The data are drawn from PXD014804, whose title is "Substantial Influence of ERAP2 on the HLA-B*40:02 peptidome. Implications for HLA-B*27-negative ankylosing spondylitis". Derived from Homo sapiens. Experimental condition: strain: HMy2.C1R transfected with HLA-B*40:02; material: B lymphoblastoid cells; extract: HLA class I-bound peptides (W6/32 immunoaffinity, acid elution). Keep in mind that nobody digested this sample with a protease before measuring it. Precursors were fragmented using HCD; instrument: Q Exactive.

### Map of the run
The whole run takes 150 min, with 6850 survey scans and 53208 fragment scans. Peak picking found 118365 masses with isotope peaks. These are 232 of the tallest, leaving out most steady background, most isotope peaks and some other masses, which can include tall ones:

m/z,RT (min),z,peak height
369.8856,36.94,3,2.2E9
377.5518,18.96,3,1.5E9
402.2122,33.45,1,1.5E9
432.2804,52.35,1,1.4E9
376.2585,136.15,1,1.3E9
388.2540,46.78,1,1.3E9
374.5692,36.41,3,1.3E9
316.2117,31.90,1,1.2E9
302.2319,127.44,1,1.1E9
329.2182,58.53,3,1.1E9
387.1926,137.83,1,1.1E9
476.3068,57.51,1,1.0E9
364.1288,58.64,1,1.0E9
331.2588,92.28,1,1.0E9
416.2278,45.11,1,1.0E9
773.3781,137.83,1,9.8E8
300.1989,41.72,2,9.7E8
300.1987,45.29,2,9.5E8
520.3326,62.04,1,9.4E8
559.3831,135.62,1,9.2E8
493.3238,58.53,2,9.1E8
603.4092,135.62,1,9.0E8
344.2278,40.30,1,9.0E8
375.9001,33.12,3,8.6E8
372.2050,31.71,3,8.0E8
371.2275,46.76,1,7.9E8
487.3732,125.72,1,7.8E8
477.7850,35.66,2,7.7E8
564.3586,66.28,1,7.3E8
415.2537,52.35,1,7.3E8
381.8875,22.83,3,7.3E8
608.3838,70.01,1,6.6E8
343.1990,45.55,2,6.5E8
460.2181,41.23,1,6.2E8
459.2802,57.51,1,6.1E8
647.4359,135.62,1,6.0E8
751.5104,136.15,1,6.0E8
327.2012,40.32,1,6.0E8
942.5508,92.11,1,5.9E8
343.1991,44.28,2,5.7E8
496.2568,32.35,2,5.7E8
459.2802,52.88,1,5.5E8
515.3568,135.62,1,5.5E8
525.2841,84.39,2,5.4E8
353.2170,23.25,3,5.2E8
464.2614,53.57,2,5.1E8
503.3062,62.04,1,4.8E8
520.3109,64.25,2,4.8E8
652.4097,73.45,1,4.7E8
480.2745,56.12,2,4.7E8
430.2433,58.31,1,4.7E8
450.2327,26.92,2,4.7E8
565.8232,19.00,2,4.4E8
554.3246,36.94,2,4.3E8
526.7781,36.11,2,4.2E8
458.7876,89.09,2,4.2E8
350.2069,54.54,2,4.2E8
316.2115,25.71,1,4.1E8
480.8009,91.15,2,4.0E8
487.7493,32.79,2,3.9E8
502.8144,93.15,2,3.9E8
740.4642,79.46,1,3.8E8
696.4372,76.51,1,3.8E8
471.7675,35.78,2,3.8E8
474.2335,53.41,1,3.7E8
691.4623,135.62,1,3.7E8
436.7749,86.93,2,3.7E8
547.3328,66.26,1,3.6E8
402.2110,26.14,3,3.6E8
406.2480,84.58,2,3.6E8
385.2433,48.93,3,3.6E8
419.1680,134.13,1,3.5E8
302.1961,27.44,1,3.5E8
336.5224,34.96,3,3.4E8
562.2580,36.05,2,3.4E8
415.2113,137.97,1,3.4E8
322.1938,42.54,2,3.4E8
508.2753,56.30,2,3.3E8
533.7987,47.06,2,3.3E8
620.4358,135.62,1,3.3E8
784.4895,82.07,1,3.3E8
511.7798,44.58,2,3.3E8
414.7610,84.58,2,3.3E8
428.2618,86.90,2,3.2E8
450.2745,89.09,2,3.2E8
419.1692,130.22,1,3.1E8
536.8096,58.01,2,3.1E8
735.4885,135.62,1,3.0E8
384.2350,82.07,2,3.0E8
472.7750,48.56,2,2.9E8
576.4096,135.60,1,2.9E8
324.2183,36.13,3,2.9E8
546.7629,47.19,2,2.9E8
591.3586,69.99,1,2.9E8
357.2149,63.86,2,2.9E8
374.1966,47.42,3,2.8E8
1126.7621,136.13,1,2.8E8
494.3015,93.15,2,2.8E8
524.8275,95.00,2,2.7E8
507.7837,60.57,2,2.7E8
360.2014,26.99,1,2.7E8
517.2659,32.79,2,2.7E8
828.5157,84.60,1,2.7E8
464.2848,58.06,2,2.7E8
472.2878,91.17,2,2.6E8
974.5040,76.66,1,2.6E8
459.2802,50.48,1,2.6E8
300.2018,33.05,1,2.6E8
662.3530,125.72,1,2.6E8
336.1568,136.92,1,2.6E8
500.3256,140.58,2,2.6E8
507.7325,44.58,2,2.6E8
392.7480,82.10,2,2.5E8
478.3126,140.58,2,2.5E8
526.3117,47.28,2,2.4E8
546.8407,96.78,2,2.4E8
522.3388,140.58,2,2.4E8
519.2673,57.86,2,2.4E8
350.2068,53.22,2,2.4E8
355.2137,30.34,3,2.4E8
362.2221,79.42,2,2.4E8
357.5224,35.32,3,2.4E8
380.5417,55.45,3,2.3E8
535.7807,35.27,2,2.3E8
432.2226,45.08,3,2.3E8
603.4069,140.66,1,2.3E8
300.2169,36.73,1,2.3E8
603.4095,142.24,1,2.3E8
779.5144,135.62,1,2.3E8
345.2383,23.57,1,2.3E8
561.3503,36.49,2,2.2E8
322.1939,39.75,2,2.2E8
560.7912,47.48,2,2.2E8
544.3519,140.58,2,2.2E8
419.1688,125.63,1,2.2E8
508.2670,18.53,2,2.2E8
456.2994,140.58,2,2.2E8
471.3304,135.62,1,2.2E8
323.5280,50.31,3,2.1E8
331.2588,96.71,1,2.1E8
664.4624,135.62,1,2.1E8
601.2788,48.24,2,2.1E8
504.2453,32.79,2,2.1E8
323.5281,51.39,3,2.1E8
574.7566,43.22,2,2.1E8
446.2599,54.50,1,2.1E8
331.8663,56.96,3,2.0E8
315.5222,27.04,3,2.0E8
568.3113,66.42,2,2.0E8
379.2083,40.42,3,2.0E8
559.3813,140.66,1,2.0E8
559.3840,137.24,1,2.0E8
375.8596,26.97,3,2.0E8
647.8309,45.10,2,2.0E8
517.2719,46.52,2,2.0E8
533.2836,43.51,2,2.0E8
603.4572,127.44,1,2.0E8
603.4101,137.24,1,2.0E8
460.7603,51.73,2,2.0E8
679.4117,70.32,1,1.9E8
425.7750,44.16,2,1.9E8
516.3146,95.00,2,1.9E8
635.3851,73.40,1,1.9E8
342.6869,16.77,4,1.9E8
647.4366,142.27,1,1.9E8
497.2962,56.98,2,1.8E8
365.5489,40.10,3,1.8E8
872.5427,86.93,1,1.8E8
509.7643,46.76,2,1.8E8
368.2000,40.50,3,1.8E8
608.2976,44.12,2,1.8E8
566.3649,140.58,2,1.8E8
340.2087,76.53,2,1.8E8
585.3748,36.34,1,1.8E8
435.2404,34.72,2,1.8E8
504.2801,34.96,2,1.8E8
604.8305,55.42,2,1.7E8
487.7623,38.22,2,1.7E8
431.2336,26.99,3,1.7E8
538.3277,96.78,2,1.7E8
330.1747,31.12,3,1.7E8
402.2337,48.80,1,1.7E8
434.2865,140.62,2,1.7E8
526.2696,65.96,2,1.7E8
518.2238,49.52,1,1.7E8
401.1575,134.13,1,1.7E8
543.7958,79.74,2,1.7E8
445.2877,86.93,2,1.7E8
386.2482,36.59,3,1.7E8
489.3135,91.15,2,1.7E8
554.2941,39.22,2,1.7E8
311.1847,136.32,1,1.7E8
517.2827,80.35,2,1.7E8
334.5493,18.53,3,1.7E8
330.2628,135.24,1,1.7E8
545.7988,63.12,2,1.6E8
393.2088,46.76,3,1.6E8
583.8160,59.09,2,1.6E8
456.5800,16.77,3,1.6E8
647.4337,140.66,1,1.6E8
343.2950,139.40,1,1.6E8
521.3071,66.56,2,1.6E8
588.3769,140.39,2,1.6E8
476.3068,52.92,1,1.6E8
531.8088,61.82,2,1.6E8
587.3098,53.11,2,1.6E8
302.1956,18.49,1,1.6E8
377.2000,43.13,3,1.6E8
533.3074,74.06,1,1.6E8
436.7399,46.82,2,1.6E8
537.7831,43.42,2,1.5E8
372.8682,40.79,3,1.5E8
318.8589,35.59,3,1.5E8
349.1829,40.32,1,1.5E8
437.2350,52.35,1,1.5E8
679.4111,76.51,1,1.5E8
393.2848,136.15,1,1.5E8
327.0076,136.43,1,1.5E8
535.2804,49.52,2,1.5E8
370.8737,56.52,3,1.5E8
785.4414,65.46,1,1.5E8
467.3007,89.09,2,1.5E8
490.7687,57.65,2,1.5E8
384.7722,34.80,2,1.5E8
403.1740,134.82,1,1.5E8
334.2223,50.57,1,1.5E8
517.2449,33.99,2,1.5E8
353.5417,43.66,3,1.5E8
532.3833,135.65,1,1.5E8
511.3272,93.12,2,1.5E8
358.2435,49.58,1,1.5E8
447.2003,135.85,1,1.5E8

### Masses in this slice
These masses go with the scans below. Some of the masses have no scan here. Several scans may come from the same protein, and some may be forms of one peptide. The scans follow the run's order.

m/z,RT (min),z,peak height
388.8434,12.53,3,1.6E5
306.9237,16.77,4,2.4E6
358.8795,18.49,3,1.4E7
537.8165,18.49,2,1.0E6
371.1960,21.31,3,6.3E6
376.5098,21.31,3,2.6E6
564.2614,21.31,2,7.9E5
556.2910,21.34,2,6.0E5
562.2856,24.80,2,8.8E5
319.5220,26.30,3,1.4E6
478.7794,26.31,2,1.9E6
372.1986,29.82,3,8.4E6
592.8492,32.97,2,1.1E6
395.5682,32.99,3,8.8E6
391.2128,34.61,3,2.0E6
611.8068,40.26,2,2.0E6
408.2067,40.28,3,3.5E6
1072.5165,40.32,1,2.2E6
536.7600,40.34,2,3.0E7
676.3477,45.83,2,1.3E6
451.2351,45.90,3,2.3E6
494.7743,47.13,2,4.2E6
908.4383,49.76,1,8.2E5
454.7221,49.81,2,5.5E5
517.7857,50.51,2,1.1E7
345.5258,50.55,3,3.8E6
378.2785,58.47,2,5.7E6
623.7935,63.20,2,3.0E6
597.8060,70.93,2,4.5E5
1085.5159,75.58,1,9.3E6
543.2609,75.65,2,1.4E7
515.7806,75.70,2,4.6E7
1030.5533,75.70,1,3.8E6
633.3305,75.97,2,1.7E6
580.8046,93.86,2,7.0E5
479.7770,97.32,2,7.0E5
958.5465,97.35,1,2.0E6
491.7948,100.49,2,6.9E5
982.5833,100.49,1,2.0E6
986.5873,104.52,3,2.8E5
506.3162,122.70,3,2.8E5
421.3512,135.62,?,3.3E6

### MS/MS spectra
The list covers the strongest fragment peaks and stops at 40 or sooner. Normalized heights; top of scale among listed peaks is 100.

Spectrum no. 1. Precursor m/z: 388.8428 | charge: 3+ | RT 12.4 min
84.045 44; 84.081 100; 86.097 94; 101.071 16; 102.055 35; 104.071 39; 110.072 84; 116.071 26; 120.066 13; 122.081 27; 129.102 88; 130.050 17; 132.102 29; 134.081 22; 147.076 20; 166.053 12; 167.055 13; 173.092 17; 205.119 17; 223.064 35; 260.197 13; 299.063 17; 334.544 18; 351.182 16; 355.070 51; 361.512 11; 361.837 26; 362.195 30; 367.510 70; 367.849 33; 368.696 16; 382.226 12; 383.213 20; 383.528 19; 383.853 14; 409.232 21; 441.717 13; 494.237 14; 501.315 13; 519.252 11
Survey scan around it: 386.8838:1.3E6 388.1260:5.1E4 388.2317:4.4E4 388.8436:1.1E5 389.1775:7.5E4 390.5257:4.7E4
Peak assignments:
116.071 → y1+
409.232 → y3+
205.119 → y3++
494.237 → b4+
367.510 → precursor-CH4SO+++
84.045 → imm(E-H2O)
101.071 → imm(Q)
102.055 → imm(E)
110.072 → imm(H)
Peptide call: HEVQM(ox)DHRP
Reliability: outside chance, 25%
Could also be: none

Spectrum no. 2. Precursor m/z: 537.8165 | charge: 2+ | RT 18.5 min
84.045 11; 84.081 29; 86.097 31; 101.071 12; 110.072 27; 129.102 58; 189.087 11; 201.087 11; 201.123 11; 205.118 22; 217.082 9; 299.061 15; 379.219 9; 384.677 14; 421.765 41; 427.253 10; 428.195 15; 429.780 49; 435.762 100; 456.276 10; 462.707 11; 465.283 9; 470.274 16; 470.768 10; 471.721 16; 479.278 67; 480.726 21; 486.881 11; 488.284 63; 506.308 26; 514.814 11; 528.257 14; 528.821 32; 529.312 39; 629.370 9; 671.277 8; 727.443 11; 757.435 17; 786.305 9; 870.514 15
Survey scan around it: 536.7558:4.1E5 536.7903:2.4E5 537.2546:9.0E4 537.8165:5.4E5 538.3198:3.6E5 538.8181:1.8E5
Peak assignments:
205.118 → y2+
429.780 → y7++
217.082 → b2+
629.370 → b5+
757.435 → b6+
379.219 → b6++
870.514 → b7+
435.762 → b7++
479.278 → b8++
427.253 → b7-NH3++
470.274 → b8-H2O++
470.768 → b8-NH3++
189.087 → a2+
201.123 → int IS
84.045 → imm(E-H2O)
84.081 → imm(K-NH3)
86.097 → imm(L/I)
101.071 → imm(Q)
Peptide call: SEKRKQISV
Reliability: secure, 99%
Could also be: none

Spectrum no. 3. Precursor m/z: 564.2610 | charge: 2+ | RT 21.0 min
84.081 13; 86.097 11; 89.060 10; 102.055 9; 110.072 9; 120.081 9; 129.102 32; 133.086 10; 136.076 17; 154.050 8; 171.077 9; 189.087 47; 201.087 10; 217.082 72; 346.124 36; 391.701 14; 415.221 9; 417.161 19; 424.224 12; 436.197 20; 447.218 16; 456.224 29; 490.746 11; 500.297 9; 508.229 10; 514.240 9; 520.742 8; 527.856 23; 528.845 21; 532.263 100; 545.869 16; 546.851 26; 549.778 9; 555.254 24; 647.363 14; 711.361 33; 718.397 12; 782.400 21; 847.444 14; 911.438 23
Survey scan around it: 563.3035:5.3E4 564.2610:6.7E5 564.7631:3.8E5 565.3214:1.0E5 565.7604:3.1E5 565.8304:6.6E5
Peak assignments:
436.197 → y3+
711.361 → y5+
782.400 → y6+
391.701 → y6++
911.438 → y7+
456.224 → y7++
520.742 → y8++
217.082 → b2+
346.124 → b3+
417.161 → b4+
500.297 → y4-CH4SO+
647.363 → y5-CH4SO+
718.397 → y6-CH4SO+
847.444 → y7-CH4SO+
424.224 → y7-CH4SO++
447.218 → y7-H2O++
189.087 → a2+
532.263 → precursor-CH4SO++
555.254 → precursor-H2O++
201.087 → int EA
84.081 → imm(K-NH3)
102.055 → imm(E)
120.081 → imm(F)
Peptide call: SEEAFKNRM(ox)
Reliability: secure, 99%
Could also be: none

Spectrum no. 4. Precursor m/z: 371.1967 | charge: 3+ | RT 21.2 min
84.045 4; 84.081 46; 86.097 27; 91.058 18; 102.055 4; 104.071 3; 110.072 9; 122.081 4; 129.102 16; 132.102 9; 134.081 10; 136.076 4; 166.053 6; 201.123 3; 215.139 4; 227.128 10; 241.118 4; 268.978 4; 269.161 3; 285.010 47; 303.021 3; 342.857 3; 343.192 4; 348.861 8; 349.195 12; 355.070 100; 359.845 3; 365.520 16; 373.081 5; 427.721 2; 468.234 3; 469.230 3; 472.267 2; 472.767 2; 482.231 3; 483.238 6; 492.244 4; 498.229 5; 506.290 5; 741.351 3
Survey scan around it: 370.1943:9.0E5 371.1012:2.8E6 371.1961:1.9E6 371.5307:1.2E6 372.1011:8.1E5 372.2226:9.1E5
Peak assignments:
132.102 → y1+
269.161 → y2+
498.229 → y4+
741.351 → y6+
427.721 → y7++
492.244 → y8++
483.238 → y8-H2O++
241.118 → b2-NH3+
469.230 → b4-NH3+
482.231 → b8-NH3++
365.520 → precursor-NH3+++
84.045 → imm(E-H2O)
84.081 → imm(K-NH3)
86.097 → imm(L/I)
102.055 → imm(E)
110.072 → imm(H)
Peptide call: KEIDKNDHL
Reliability: secure, 99%
Could also be: none

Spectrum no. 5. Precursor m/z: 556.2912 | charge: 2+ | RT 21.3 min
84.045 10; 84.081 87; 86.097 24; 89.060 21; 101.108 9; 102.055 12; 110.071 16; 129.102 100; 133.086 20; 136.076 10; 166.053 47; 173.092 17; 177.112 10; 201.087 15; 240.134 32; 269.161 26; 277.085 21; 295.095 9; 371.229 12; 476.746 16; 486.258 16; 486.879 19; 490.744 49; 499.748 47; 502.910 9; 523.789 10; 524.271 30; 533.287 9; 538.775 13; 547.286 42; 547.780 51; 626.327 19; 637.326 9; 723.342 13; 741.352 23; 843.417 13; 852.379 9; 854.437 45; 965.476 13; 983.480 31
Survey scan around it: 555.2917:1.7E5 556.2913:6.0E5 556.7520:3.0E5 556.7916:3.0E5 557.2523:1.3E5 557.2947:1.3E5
Peak assignments:
269.161 → y2+
626.327 → y5+
741.352 → y6+
854.437 → y7+
983.480 → y8+
371.229 → b3+
486.258 → b4+
843.417 → b7+
490.744 → b8++
723.342 → y6-H2O+
965.476 → y8-H2O+
240.134 → b2-H2O+
101.108 → a1+
547.286 → precursor-H2O++
547.780 → precursor-NH3++
84.045 → imm(E-H2O)
84.081 → imm(K-NH3)
86.097 → imm(L/I)
102.055 → imm(E)
110.071 → imm(H)
Peptide call: KEIDKNDHL
Reliability: secure, 99%
Could also be: none

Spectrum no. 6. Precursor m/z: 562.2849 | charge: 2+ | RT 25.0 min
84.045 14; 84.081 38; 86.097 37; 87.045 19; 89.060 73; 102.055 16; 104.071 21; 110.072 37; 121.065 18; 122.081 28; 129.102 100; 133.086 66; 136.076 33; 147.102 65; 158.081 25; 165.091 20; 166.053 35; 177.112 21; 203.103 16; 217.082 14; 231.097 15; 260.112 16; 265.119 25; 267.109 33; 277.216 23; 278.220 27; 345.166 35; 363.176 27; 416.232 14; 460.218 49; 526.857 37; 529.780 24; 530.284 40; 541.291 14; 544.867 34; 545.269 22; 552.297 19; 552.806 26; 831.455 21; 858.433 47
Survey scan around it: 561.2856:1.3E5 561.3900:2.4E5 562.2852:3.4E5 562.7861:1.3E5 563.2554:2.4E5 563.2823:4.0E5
Peak assignments:
831.455 → y7+
416.232 → y7++
265.119 → a2+
84.045 → imm(E-H2O)
84.081 → imm(K-NH3)
86.097 → imm(L/I)
102.055 → imm(E)
136.076 → imm(Y)
Peptide call: YEKQEGEKL
Reliability: uncertain, 60%
Could also be: none

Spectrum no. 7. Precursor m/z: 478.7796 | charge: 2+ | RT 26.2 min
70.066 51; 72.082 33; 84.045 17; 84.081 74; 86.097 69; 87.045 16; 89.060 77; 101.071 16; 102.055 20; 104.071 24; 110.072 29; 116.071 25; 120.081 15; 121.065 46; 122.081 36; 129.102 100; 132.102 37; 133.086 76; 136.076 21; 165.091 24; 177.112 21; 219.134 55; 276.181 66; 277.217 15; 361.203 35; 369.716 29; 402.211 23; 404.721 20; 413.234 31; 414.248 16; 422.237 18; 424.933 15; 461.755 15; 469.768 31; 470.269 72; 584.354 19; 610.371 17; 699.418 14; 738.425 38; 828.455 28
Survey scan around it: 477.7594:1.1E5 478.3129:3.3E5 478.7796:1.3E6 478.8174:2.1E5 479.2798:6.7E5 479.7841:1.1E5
Peak assignments:
132.102 → y1+
219.134 → y2+
699.418 → y6+
828.455 → y7+
414.248 → b3+
610.371 → b5+
738.425 → b6+
369.716 → b6++
413.234 → b7++
361.203 → b6-NH3++
404.721 → b7-NH3++
469.768 → precursor-H2O++
470.269 → precursor-NH3++
70.066 → imm(P)
72.082 → imm(V)
84.045 → imm(E-H2O)
84.081 → imm(K-NH3)
86.097 → imm(L/I)
101.071 → imm(Q)
102.055 → imm(E)
Peptide call: KERPVQSL
Reliability: secure, 99%
Could also be: none

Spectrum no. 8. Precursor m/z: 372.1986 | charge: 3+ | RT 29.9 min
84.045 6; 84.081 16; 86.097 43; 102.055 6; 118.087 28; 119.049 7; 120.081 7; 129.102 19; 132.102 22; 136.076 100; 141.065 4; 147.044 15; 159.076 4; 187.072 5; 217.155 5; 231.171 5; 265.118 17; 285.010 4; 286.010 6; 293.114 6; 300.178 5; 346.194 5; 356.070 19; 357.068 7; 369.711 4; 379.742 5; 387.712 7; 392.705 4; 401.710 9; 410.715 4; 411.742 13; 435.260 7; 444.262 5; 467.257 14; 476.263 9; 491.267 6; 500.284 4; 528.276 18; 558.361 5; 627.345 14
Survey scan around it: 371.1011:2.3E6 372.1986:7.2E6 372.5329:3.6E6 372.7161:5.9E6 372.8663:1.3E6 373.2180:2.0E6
Peak assignments:
132.102 → y1+
231.171 → y2+
411.742 → y7++
476.263 → y8++
293.114 → b2+
379.742 → y7-CH4SO++
444.262 → y8-CH4SO++
467.257 → y8-H2O++
265.118 → a2+
491.267 → int SKM(ox)K
84.045 → imm(E-H2O)
84.081 → imm(K-NH3)
86.097 → imm(L/I)
102.055 → imm(E)
136.076 → imm(Y)
Peptide call: YETSKM(ox)KVL
Reliability: secure, 99%
Could also be: none

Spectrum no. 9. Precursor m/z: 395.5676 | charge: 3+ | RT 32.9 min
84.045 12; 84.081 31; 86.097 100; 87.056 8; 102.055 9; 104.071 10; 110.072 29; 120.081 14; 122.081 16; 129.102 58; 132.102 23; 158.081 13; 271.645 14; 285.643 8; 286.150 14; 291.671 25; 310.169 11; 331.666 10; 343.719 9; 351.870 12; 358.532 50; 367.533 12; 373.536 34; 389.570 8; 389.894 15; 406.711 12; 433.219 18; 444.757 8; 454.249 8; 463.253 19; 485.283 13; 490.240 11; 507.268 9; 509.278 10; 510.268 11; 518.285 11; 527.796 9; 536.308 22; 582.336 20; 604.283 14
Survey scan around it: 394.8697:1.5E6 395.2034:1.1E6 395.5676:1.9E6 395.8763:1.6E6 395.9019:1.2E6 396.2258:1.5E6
Peak assignments:
132.102 → y1+
286.150 → b2+
433.219 → b3+
285.643 → b4++
406.711 → b6++
463.253 → b7++
454.249 → b7-H2O++
389.894 → precursor-NH3+++
84.045 → imm(E-H2O)
84.081 → imm(K-NH3)
86.097 → imm(L/I)
87.056 → imm(N)
102.055 → imm(E)
110.072 → imm(H)
120.081 → imm(F)
Peptide call: REFHNKLKL
Reliability: secure, 99%
Could also be: none

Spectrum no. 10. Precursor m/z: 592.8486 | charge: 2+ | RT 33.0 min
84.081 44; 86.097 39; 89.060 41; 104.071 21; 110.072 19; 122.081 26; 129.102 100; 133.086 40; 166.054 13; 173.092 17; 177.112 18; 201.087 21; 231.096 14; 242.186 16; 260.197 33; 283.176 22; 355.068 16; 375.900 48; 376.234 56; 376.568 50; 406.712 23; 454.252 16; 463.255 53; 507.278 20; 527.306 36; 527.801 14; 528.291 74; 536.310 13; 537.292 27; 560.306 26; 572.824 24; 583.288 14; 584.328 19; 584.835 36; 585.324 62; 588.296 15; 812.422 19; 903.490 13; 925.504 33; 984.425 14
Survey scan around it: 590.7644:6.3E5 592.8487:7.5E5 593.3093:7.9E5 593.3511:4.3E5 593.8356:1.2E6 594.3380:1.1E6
Peak assignments:
260.197 → y2+
812.422 → b6+
406.712 → b6++
925.504 → b7+
463.255 → b7++
527.306 → b8++
242.186 → y2-H2O+
454.252 → b7-H2O++
584.328 → precursor-NH3++
84.081 → imm(K-NH3)
86.097 → imm(L/I)
110.072 → imm(H)
Peptide call: REFHNKLKL
Reliability: probable, 85%
Could also be: none

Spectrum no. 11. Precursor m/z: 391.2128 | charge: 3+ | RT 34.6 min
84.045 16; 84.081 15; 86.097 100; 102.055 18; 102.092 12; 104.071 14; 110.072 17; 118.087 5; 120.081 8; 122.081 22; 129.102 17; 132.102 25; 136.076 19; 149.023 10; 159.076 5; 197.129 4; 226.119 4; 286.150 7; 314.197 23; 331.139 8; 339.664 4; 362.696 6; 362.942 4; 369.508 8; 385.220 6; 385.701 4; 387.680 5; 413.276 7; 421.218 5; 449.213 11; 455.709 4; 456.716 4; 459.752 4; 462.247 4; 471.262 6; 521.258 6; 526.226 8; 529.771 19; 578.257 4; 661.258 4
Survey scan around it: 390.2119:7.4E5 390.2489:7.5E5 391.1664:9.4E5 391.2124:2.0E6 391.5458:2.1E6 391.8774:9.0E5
Peak assignments:
132.102 → y1+
529.771 → y8++
385.220 → b3+
456.716 → b7++
385.701 → y6-NH3++
521.258 → y8-NH3++
84.045 → imm(E-H2O)
84.081 → imm(K-NH3)
86.097 → imm(L/I)
102.055 → imm(E)
110.072 → imm(H)
120.081 → imm(F)
Peptide call: IDREFHNKL
Reliability: secure, 98%
Could also be: none

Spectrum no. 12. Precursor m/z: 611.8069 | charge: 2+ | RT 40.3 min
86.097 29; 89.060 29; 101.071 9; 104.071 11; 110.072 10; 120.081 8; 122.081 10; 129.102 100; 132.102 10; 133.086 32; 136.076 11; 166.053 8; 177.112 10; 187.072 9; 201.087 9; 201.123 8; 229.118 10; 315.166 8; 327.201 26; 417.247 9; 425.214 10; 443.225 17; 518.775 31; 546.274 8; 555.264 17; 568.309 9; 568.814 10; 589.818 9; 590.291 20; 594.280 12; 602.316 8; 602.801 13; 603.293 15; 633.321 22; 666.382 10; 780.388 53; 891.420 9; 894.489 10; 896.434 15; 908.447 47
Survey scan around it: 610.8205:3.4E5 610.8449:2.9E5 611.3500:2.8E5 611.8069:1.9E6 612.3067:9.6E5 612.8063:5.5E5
Peak assignments:
132.102 → y1+
417.247 → y3+
633.321 → y5+
780.388 → y6+
908.447 → y7+
518.775 → y8++
187.072 → b2+
315.166 → b3+
443.225 → b4+
590.291 → b5+
891.420 → y7-NH3+
425.214 → b4-H2O+
602.801 → precursor-H2O++
603.293 → precursor-NH3++
86.097 → imm(L/I)
101.071 → imm(Q)
120.081 → imm(F)
Peptide call: GEKQFSEERI
Reliability: secure, 99%
Could also be: none

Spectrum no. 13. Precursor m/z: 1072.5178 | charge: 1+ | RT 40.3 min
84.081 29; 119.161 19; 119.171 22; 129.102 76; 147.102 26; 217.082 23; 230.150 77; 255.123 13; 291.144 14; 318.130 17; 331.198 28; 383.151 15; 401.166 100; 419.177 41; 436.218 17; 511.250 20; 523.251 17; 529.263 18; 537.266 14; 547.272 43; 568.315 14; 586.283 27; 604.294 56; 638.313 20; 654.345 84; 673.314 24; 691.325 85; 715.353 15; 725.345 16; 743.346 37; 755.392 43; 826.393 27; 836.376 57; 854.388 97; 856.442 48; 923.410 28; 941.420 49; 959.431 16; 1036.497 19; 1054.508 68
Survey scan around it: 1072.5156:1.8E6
Peak assignments:
654.345 → y6+
755.392 → y7+
856.442 → y8+
217.082 → b2+
318.130 → b3+
419.177 → b4+
547.272 → b5+
604.294 → b6+
691.325 → b7+
854.388 → b8+
941.420 → b9+
529.263 → b5-H2O+
586.283 → b6-H2O+
673.314 → b7-H2O+
836.376 → b8-H2O+
923.410 → b9-H2O+
826.393 → a8+
1054.508 → precursor-H2O+
230.150 → int TK
331.198 → int TTK
436.218 → int KGSY
84.081 → imm(K-NH3)
Peptide call: SETTKGSYSL
Reliability: secure, 99%
Could also be: none

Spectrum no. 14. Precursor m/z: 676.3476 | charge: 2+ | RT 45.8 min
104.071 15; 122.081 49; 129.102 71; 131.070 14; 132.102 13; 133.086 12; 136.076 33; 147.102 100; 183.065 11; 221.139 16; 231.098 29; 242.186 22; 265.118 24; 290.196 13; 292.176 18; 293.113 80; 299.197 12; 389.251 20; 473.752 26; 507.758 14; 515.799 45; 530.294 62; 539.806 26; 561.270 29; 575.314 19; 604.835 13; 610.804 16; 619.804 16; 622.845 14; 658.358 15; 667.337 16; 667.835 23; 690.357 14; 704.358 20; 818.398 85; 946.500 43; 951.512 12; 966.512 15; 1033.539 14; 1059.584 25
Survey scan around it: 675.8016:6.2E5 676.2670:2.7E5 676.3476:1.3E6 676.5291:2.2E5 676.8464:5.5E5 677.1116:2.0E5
Peak assignments:
132.102 → y1+
389.251 → y3+
575.314 → y5+
704.358 → y6+
818.398 → y7+
946.500 → y8+
473.752 → y8++
1059.584 → y9+
530.294 → y9++
293.113 → b2+
610.804 → b10++
265.118 → a2+
667.337 → precursor-H2O++
667.835 → precursor-NH3++
242.186 → int IK
136.076 → imm(Y)
Peptide call: YEIKNEADRTL
Reliability: secure, 99%
Could also be: none

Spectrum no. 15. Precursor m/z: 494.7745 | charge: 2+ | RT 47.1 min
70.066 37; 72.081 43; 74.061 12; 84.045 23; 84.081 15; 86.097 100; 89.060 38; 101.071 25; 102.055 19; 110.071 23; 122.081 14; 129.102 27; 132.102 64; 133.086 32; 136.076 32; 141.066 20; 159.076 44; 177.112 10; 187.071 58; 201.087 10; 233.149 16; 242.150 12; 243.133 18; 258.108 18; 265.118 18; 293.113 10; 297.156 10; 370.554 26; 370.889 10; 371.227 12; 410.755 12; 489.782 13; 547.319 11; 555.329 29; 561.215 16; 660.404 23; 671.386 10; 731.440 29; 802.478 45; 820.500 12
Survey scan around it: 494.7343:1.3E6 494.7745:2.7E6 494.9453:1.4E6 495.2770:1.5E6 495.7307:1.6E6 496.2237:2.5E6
Peak assignments:
132.102 → y1+
233.149 → y2+
547.319 → y5+
660.404 → y6+
731.440 → y7+
802.478 → y8+
187.071 → b2+
258.108 → b3+
159.076 → a2+
201.087 → int EA
74.061 → imm(T)
84.045 → imm(E-H2O)
86.097 → imm(L/I)
102.055 → imm(E)
Peptide call: GEAALRGTTL
Reliability: secure, 99%
Could also be: none

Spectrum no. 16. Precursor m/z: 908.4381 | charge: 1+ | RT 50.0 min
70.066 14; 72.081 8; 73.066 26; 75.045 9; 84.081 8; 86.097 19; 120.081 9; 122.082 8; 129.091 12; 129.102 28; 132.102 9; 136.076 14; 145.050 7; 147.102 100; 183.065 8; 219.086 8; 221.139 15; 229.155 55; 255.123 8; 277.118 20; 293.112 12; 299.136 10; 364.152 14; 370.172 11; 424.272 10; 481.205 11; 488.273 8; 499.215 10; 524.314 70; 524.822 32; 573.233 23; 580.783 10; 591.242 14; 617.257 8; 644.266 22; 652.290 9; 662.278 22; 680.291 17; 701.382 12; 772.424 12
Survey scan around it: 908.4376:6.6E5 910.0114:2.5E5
Peak assignments:
132.102 → y1+
229.155 → y2+
488.273 → y5+
293.112 → b2+
364.152 → b3+
680.291 → b7+
591.242 → b6-H2O+
662.278 → b7-H2O+
652.290 → a7+
70.066 → imm(P)
86.097 → imm(L/I)
136.076 → imm(Y)
Peptide call: YEAGSTAPL
Reliability: secure, 99%
Could also be: none

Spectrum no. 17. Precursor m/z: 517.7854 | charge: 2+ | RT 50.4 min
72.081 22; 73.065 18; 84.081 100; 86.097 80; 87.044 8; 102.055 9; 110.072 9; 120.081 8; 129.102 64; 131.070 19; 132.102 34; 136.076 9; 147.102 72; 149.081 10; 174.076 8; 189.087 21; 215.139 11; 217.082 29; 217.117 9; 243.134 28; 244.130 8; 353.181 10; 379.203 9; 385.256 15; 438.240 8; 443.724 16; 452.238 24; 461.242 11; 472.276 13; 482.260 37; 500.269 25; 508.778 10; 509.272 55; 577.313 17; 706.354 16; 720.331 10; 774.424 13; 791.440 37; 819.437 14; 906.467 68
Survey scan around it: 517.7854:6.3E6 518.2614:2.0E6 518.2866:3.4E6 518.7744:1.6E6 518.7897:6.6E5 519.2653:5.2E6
Peak assignments:
132.102 → y1+
791.440 → y6+
906.467 → y7+
244.130 → b2+
774.424 → b6+
452.238 → b7++
243.134 → y2-H2O+
379.203 → b6-NH3++
443.724 → b7-NH3++
508.778 → precursor-H2O++
509.272 → precursor-NH3++
72.081 → imm(V)
84.081 → imm(K-NH3)
86.097 → imm(L/I)
102.055 → imm(E)
120.081 → imm(F)
Peptide call: KDFRVQEL
Reliability: secure, 99%
Could also be: none

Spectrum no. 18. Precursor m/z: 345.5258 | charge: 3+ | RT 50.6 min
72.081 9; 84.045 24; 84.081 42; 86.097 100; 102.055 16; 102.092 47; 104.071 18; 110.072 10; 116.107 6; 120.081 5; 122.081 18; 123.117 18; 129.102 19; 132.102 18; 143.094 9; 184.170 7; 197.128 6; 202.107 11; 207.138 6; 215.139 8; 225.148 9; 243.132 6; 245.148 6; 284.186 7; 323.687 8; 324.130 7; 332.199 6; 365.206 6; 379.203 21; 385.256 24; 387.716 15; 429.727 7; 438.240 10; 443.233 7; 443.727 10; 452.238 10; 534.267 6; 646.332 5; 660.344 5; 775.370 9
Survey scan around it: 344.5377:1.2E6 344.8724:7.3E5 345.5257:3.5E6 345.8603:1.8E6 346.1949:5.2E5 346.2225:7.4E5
Peak assignments:
132.102 → y1+
323.687 → b5++
387.716 → b6++
452.238 → b7++
243.132 → y2-H2O+
379.203 → b6-NH3++
443.233 → b7-H2O++
443.727 → b7-NH3++
72.081 → imm(V)
84.045 → imm(E-H2O)
84.081 → imm(K-NH3)
86.097 → imm(L/I)
102.055 → imm(E)
120.081 → imm(F)
Peptide call: KDFRVQEL
Reliability: probable, 90%
Could also be: none

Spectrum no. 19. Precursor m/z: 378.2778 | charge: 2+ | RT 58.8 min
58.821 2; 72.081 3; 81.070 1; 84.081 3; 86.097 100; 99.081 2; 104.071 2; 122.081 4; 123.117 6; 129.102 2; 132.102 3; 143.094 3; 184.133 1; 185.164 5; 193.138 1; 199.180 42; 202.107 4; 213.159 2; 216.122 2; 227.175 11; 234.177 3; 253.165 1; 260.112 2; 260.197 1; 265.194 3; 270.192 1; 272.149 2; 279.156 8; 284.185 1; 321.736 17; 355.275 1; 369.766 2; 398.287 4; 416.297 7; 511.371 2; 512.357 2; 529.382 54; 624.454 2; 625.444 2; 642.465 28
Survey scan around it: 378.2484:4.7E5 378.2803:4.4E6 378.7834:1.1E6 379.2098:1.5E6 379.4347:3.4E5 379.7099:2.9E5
Peak assignments: nothing assigned
Peptide call: unknown

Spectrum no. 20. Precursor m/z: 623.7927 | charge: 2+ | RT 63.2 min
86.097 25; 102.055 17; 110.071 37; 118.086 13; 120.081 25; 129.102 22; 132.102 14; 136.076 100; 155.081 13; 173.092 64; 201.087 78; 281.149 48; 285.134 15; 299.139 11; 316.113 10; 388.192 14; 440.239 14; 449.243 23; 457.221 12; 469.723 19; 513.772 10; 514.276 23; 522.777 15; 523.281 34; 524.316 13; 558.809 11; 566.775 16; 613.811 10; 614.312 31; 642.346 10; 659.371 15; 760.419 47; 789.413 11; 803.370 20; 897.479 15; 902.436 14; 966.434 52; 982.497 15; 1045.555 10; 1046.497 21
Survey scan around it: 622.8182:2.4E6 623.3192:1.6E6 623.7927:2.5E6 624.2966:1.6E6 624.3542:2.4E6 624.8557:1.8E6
Peak assignments:
118.086 → y1+
281.149 → y2+
1046.497 → y8+
201.087 → b2+
316.113 → b3+
803.370 → b7+
966.434 → b8+
982.497 → y8-CH4SO+
902.436 → b8-CH4SO+
173.092 → a2+
86.097 → imm(L/I)
102.055 → imm(E)
136.076 → imm(Y)
Peptide call: AEDAM(ox)RLYYV
Reliability: secure, 99%
Could also be: none

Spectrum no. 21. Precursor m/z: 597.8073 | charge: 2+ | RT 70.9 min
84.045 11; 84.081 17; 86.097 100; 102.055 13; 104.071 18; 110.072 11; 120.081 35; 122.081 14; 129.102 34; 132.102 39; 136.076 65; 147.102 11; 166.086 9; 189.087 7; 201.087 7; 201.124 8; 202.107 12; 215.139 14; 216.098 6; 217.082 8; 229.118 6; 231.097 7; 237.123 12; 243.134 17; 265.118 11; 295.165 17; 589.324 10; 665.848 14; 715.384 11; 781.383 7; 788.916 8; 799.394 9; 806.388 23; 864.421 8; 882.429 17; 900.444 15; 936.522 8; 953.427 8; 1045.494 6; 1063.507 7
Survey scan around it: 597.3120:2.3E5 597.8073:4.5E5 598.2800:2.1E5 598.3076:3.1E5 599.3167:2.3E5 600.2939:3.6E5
Peak assignments:
132.102 → y1+
295.165 → y2+
936.522 → y8+
799.394 → b7+
900.444 → b8+
1063.507 → b9+
781.383 → b7-H2O+
882.429 → b8-H2O+
1045.494 → b9-H2O+
102.055 → a1+
231.097 → a2+
215.139 → int IT
237.123 → int TY-CO
265.118 → int TY
84.045 → imm(E-H2O)
86.097 → imm(L/I)
136.076 → imm(Y)
Peptide call: EEGDRVITYL
Reliability: probable, 85%
Could also be: none

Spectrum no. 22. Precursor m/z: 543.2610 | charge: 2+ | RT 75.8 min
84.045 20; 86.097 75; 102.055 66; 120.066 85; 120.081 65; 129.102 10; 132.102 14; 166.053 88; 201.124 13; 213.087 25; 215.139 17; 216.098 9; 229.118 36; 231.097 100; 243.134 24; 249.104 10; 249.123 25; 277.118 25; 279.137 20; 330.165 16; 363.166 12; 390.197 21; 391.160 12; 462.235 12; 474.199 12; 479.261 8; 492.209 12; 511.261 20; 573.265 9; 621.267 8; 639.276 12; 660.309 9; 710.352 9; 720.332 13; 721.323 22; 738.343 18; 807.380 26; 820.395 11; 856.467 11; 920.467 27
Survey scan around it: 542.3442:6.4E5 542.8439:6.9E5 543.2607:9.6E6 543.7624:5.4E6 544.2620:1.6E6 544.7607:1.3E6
Peak assignments:
120.066 → y1+
249.104 → y2+
277.118 → b2+
391.160 → b3+
492.209 → b4+
639.276 → b5+
738.343 → b6+
102.055 → y1-H2O+
231.097 → y2-H2O+
330.165 → y3-H2O+
474.199 → b4-H2O+
621.267 → b5-H2O+
720.332 → b6-H2O+
721.323 → b6-NH3+
820.395 → b7-NH3+
249.123 → a2+
363.166 → a3+
710.352 → a6+
201.124 → int VE-CO
216.098 → int NT
229.118 → int VE
462.235 → int NTFV
84.045 → imm(E-H2O)
120.081 → imm(F)
Peptide call: FENTFVVET
Reliability: secure, 99%
Could also be: none

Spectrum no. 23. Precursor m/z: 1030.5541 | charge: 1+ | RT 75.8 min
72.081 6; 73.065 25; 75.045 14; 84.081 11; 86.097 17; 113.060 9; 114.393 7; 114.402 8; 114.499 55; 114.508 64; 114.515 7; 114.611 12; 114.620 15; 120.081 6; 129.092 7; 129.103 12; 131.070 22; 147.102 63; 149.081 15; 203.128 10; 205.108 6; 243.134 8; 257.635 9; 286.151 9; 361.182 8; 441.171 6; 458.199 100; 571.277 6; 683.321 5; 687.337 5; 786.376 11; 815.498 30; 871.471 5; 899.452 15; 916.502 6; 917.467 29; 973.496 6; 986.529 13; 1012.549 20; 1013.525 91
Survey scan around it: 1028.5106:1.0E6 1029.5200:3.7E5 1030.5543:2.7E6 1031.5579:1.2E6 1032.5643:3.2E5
Peak assignments:
286.151 → b2+
458.199 → b4+
571.277 → b5+
786.376 → b7+
899.452 → b8+
441.171 → b4-NH3+
1012.549 → precursor-H2O+
1013.525 → precursor-NH3+
86.097 → imm(L/I)
Peptide call: REGDLTNLL
Reliability: secure, 99%
Could also be: none

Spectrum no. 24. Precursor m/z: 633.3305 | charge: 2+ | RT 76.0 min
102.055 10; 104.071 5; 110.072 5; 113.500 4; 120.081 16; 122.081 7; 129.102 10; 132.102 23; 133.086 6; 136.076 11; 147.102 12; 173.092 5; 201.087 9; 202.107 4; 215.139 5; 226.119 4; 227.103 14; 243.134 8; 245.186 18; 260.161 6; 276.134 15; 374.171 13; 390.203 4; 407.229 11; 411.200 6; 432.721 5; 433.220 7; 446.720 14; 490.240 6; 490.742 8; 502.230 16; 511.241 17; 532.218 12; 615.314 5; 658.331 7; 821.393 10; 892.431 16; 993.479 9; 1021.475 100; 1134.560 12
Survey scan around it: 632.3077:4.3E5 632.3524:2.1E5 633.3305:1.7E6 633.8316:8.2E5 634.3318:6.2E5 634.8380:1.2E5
Peak assignments:
132.102 → y1+
245.186 → y2+
433.220 → b3+
658.331 → b5+
821.393 → b6+
411.200 → b6++
892.431 → b7+
446.720 → b7++
1021.475 → b8+
511.241 → b8++
1134.560 → b9+
993.479 → a8+
173.092 → int AE-CO
201.087 → int AE
215.139 → int EI-CO
226.119 → int PQ
243.134 → int EI
102.055 → imm(E)
120.081 → imm(F)
136.076 → imm(Y)
Peptide call: FERPQYAEIL
Reliability: secure, 99%
Could also be: none

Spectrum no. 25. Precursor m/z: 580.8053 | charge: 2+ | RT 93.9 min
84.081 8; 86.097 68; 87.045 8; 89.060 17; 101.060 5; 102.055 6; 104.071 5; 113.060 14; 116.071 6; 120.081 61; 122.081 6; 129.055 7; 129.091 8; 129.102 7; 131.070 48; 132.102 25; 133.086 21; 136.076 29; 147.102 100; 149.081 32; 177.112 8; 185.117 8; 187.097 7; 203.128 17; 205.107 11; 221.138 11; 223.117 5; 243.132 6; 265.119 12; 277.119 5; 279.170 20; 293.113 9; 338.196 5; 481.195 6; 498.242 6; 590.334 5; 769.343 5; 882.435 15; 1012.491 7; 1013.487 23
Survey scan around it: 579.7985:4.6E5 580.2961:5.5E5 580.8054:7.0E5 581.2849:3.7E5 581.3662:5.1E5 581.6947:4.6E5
Peak assignments:
132.102 → y1+
279.170 → y2+
293.113 → b2+
882.435 → b7+
265.119 → a2+
84.081 → imm(K-NH3)
86.097 → imm(L/I)
102.055 → imm(E)
120.081 → imm(F)
136.076 → imm(Y)
Peptide call: YENKSFLFL
Reliability: probable, 90%
Could also be: none

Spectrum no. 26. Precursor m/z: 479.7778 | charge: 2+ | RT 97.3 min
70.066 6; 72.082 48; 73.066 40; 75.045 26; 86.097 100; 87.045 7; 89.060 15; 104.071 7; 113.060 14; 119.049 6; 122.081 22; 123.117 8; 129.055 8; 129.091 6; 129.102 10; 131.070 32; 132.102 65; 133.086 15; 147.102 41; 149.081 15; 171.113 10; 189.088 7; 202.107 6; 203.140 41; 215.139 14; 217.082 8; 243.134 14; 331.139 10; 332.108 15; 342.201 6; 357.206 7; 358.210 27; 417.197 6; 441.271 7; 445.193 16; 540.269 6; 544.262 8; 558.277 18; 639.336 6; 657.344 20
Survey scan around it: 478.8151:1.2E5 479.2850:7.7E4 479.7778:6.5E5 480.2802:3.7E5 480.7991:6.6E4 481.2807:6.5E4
Peak assignments:
132.102 → y1+
203.140 → y2+
217.082 → b2+
332.108 → b3+
445.193 → b4+
558.277 → b5+
657.344 → b6+
540.269 → b5-H2O+
639.336 → b6-H2O+
189.088 → a2+
417.197 → a4+
171.113 → int VA
342.201 → int DII
441.271 → int DIIV
72.082 → imm(V)
86.097 → imm(L/I)
Peptide call: SEDIIVVAL
Reliability: secure, 99%
Could also be: none

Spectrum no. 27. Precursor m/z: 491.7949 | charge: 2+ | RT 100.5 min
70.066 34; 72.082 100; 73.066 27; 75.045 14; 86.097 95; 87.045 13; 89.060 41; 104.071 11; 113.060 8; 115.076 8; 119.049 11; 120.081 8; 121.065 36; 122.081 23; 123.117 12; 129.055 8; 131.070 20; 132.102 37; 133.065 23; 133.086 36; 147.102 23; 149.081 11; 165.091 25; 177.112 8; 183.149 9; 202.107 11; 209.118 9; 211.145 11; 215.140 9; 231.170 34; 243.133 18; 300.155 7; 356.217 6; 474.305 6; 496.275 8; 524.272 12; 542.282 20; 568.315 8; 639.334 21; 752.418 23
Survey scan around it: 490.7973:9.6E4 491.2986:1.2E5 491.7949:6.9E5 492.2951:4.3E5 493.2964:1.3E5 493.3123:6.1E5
Peak assignments:
132.102 → y1+
231.170 → y2+
243.133 → b2+
356.217 → b3+
542.282 → b5+
639.334 → b6+
752.418 → b7+
524.272 → b5-H2O+
215.140 → a2+
183.149 → int PI-CO
211.145 → int PI
300.155 → int IAD
70.066 → imm(P)
72.082 → imm(V)
86.097 → imm(L/I)
Peptide call: LEIADPIVL
Reliability: secure, 98%
Could also be: none

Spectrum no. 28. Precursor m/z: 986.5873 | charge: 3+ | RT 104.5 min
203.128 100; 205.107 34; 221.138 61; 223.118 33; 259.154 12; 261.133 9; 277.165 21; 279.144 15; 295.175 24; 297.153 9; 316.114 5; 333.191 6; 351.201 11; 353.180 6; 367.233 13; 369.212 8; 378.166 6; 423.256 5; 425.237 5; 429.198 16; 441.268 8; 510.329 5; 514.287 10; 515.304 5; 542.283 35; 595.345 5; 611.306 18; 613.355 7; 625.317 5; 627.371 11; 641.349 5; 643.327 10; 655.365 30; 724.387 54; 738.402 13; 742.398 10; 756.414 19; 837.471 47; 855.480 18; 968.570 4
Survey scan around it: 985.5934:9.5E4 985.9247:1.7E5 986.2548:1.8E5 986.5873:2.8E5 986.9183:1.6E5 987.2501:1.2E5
Peak assignments: nothing assigned
Peptide call: unassigned

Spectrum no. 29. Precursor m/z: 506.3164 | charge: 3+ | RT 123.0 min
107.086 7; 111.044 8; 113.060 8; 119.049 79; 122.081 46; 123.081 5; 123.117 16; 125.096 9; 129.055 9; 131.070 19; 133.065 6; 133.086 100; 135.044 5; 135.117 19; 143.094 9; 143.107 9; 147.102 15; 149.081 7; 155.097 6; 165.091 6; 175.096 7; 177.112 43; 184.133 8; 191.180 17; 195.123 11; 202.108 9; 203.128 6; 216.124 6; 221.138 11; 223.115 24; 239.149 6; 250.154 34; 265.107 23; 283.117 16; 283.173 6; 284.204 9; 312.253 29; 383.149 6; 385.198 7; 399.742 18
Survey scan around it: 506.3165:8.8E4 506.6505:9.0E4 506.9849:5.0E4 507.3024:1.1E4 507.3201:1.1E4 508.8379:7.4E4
Peak assignments: nothing assigned
Peptide call: none found

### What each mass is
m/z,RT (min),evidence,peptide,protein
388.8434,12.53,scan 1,HEVQM(ox)DHRP (only a guess),"DONSON, if the peptide is right"
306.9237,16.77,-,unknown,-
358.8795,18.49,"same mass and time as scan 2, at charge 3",SEKRKQISV,PYGB
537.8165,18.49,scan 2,SEKRKQISV,PYGB
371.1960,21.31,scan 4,KEIDKNDHL,MAGED2
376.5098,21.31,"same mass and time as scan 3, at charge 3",SEEAFKNRM(ox),MORF4L2
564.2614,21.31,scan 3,SEEAFKNRM(ox),MORF4L2
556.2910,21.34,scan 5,KEIDKNDHL,MAGED2
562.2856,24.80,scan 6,YEKQEGEKL (uncertain),"ERCC2, if the peptide is right"
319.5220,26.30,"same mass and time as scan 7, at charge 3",KERPVQSL,PPHLN1
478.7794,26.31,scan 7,KERPVQSL,PPHLN1
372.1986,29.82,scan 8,YETSKM(ox)KVL,MAGED2
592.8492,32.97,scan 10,REFHNKLKL,LSM14A
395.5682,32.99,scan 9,REFHNKLKL,LSM14A
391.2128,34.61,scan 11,IDREFHNKL,LSM14A
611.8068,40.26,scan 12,GEKQFSEERI,FEN1
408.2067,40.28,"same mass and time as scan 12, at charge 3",GEKQFSEERI,FEN1
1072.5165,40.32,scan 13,SETTKGSYSL,HCK
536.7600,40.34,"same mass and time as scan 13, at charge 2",SETTKGSYSL,HCK
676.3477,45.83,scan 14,YEIKNEADRTL,ARPC3
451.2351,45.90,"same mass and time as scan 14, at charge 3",YEIKNEADRTL,ARPC3
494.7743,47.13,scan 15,GEAALRGTTL,ASPSCR1
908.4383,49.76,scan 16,YEAGSTAPL,PPHLN1
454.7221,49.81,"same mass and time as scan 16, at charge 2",YEAGSTAPL,PPHLN1
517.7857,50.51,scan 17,KDFRVQEL,NFYC
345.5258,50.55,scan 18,KDFRVQEL,NFYC
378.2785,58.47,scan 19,unknown,-
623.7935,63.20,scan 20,AEDAM(ox)RLYYV,POLR2I
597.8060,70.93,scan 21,EEGDRVITYL,CUL4A
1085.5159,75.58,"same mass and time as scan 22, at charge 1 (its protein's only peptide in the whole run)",FENTFVVET,ITM2C (rests on one peptide)
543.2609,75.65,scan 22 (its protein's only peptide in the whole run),FENTFVVET,ITM2C (rests on one peptide)
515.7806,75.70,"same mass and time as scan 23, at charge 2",REGDLTNLL,FANCI
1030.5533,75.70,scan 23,REGDLTNLL,FANCI
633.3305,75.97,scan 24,FERPQYAEIL,MORF4L2 (or a close relative)
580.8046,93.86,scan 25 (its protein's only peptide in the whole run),YENKSFLFL,FAM118B (rests on one peptide)
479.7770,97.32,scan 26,SEDIIVVAL,HCK
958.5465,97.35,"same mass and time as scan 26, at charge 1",SEDIIVVAL,HCK
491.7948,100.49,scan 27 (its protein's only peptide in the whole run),LEIADPIVL,RNF145 (rests on one peptide)
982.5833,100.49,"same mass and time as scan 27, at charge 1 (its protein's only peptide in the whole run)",LEIADPIVL,RNF145 (rests on one peptide)
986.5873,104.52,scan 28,unknown,-
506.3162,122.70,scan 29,unknown,-
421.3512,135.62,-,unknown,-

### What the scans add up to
- Scans 3 and 24: 2 peptides of Mortality factor 4-like protein 2 (MORF4L2, Q15014). These scans cover residues 111-119 and 202-211 of its 288 residues. 1 of the peptides could also come from a close relative.
- Scans 4, 5 and 8: 2 peptides of Melanoma-associated antigen D2 (MAGED2, Q9UNF1). These scans cover residues 337-345 and 449-457 of its 606 residues.
- Scans 7 and 16: 2 peptides of Periphilin-1 (PPHLN1, Q8NEY8). These scans cover residues 191-198 and 255-263 of its 458 residues.
- Scans 9, 10 and 11: 2 peptides of Protein LSM14 homolog A (LSM14A, Q8ND56). These scans cover residues 310-320 of its 463 residues.
- Scans 13 and 26: 2 peptides of Tyrosine-protein kinase HCK (HCK, P08631). These scans cover residues 78-86 and 173-182 of its 526 residues.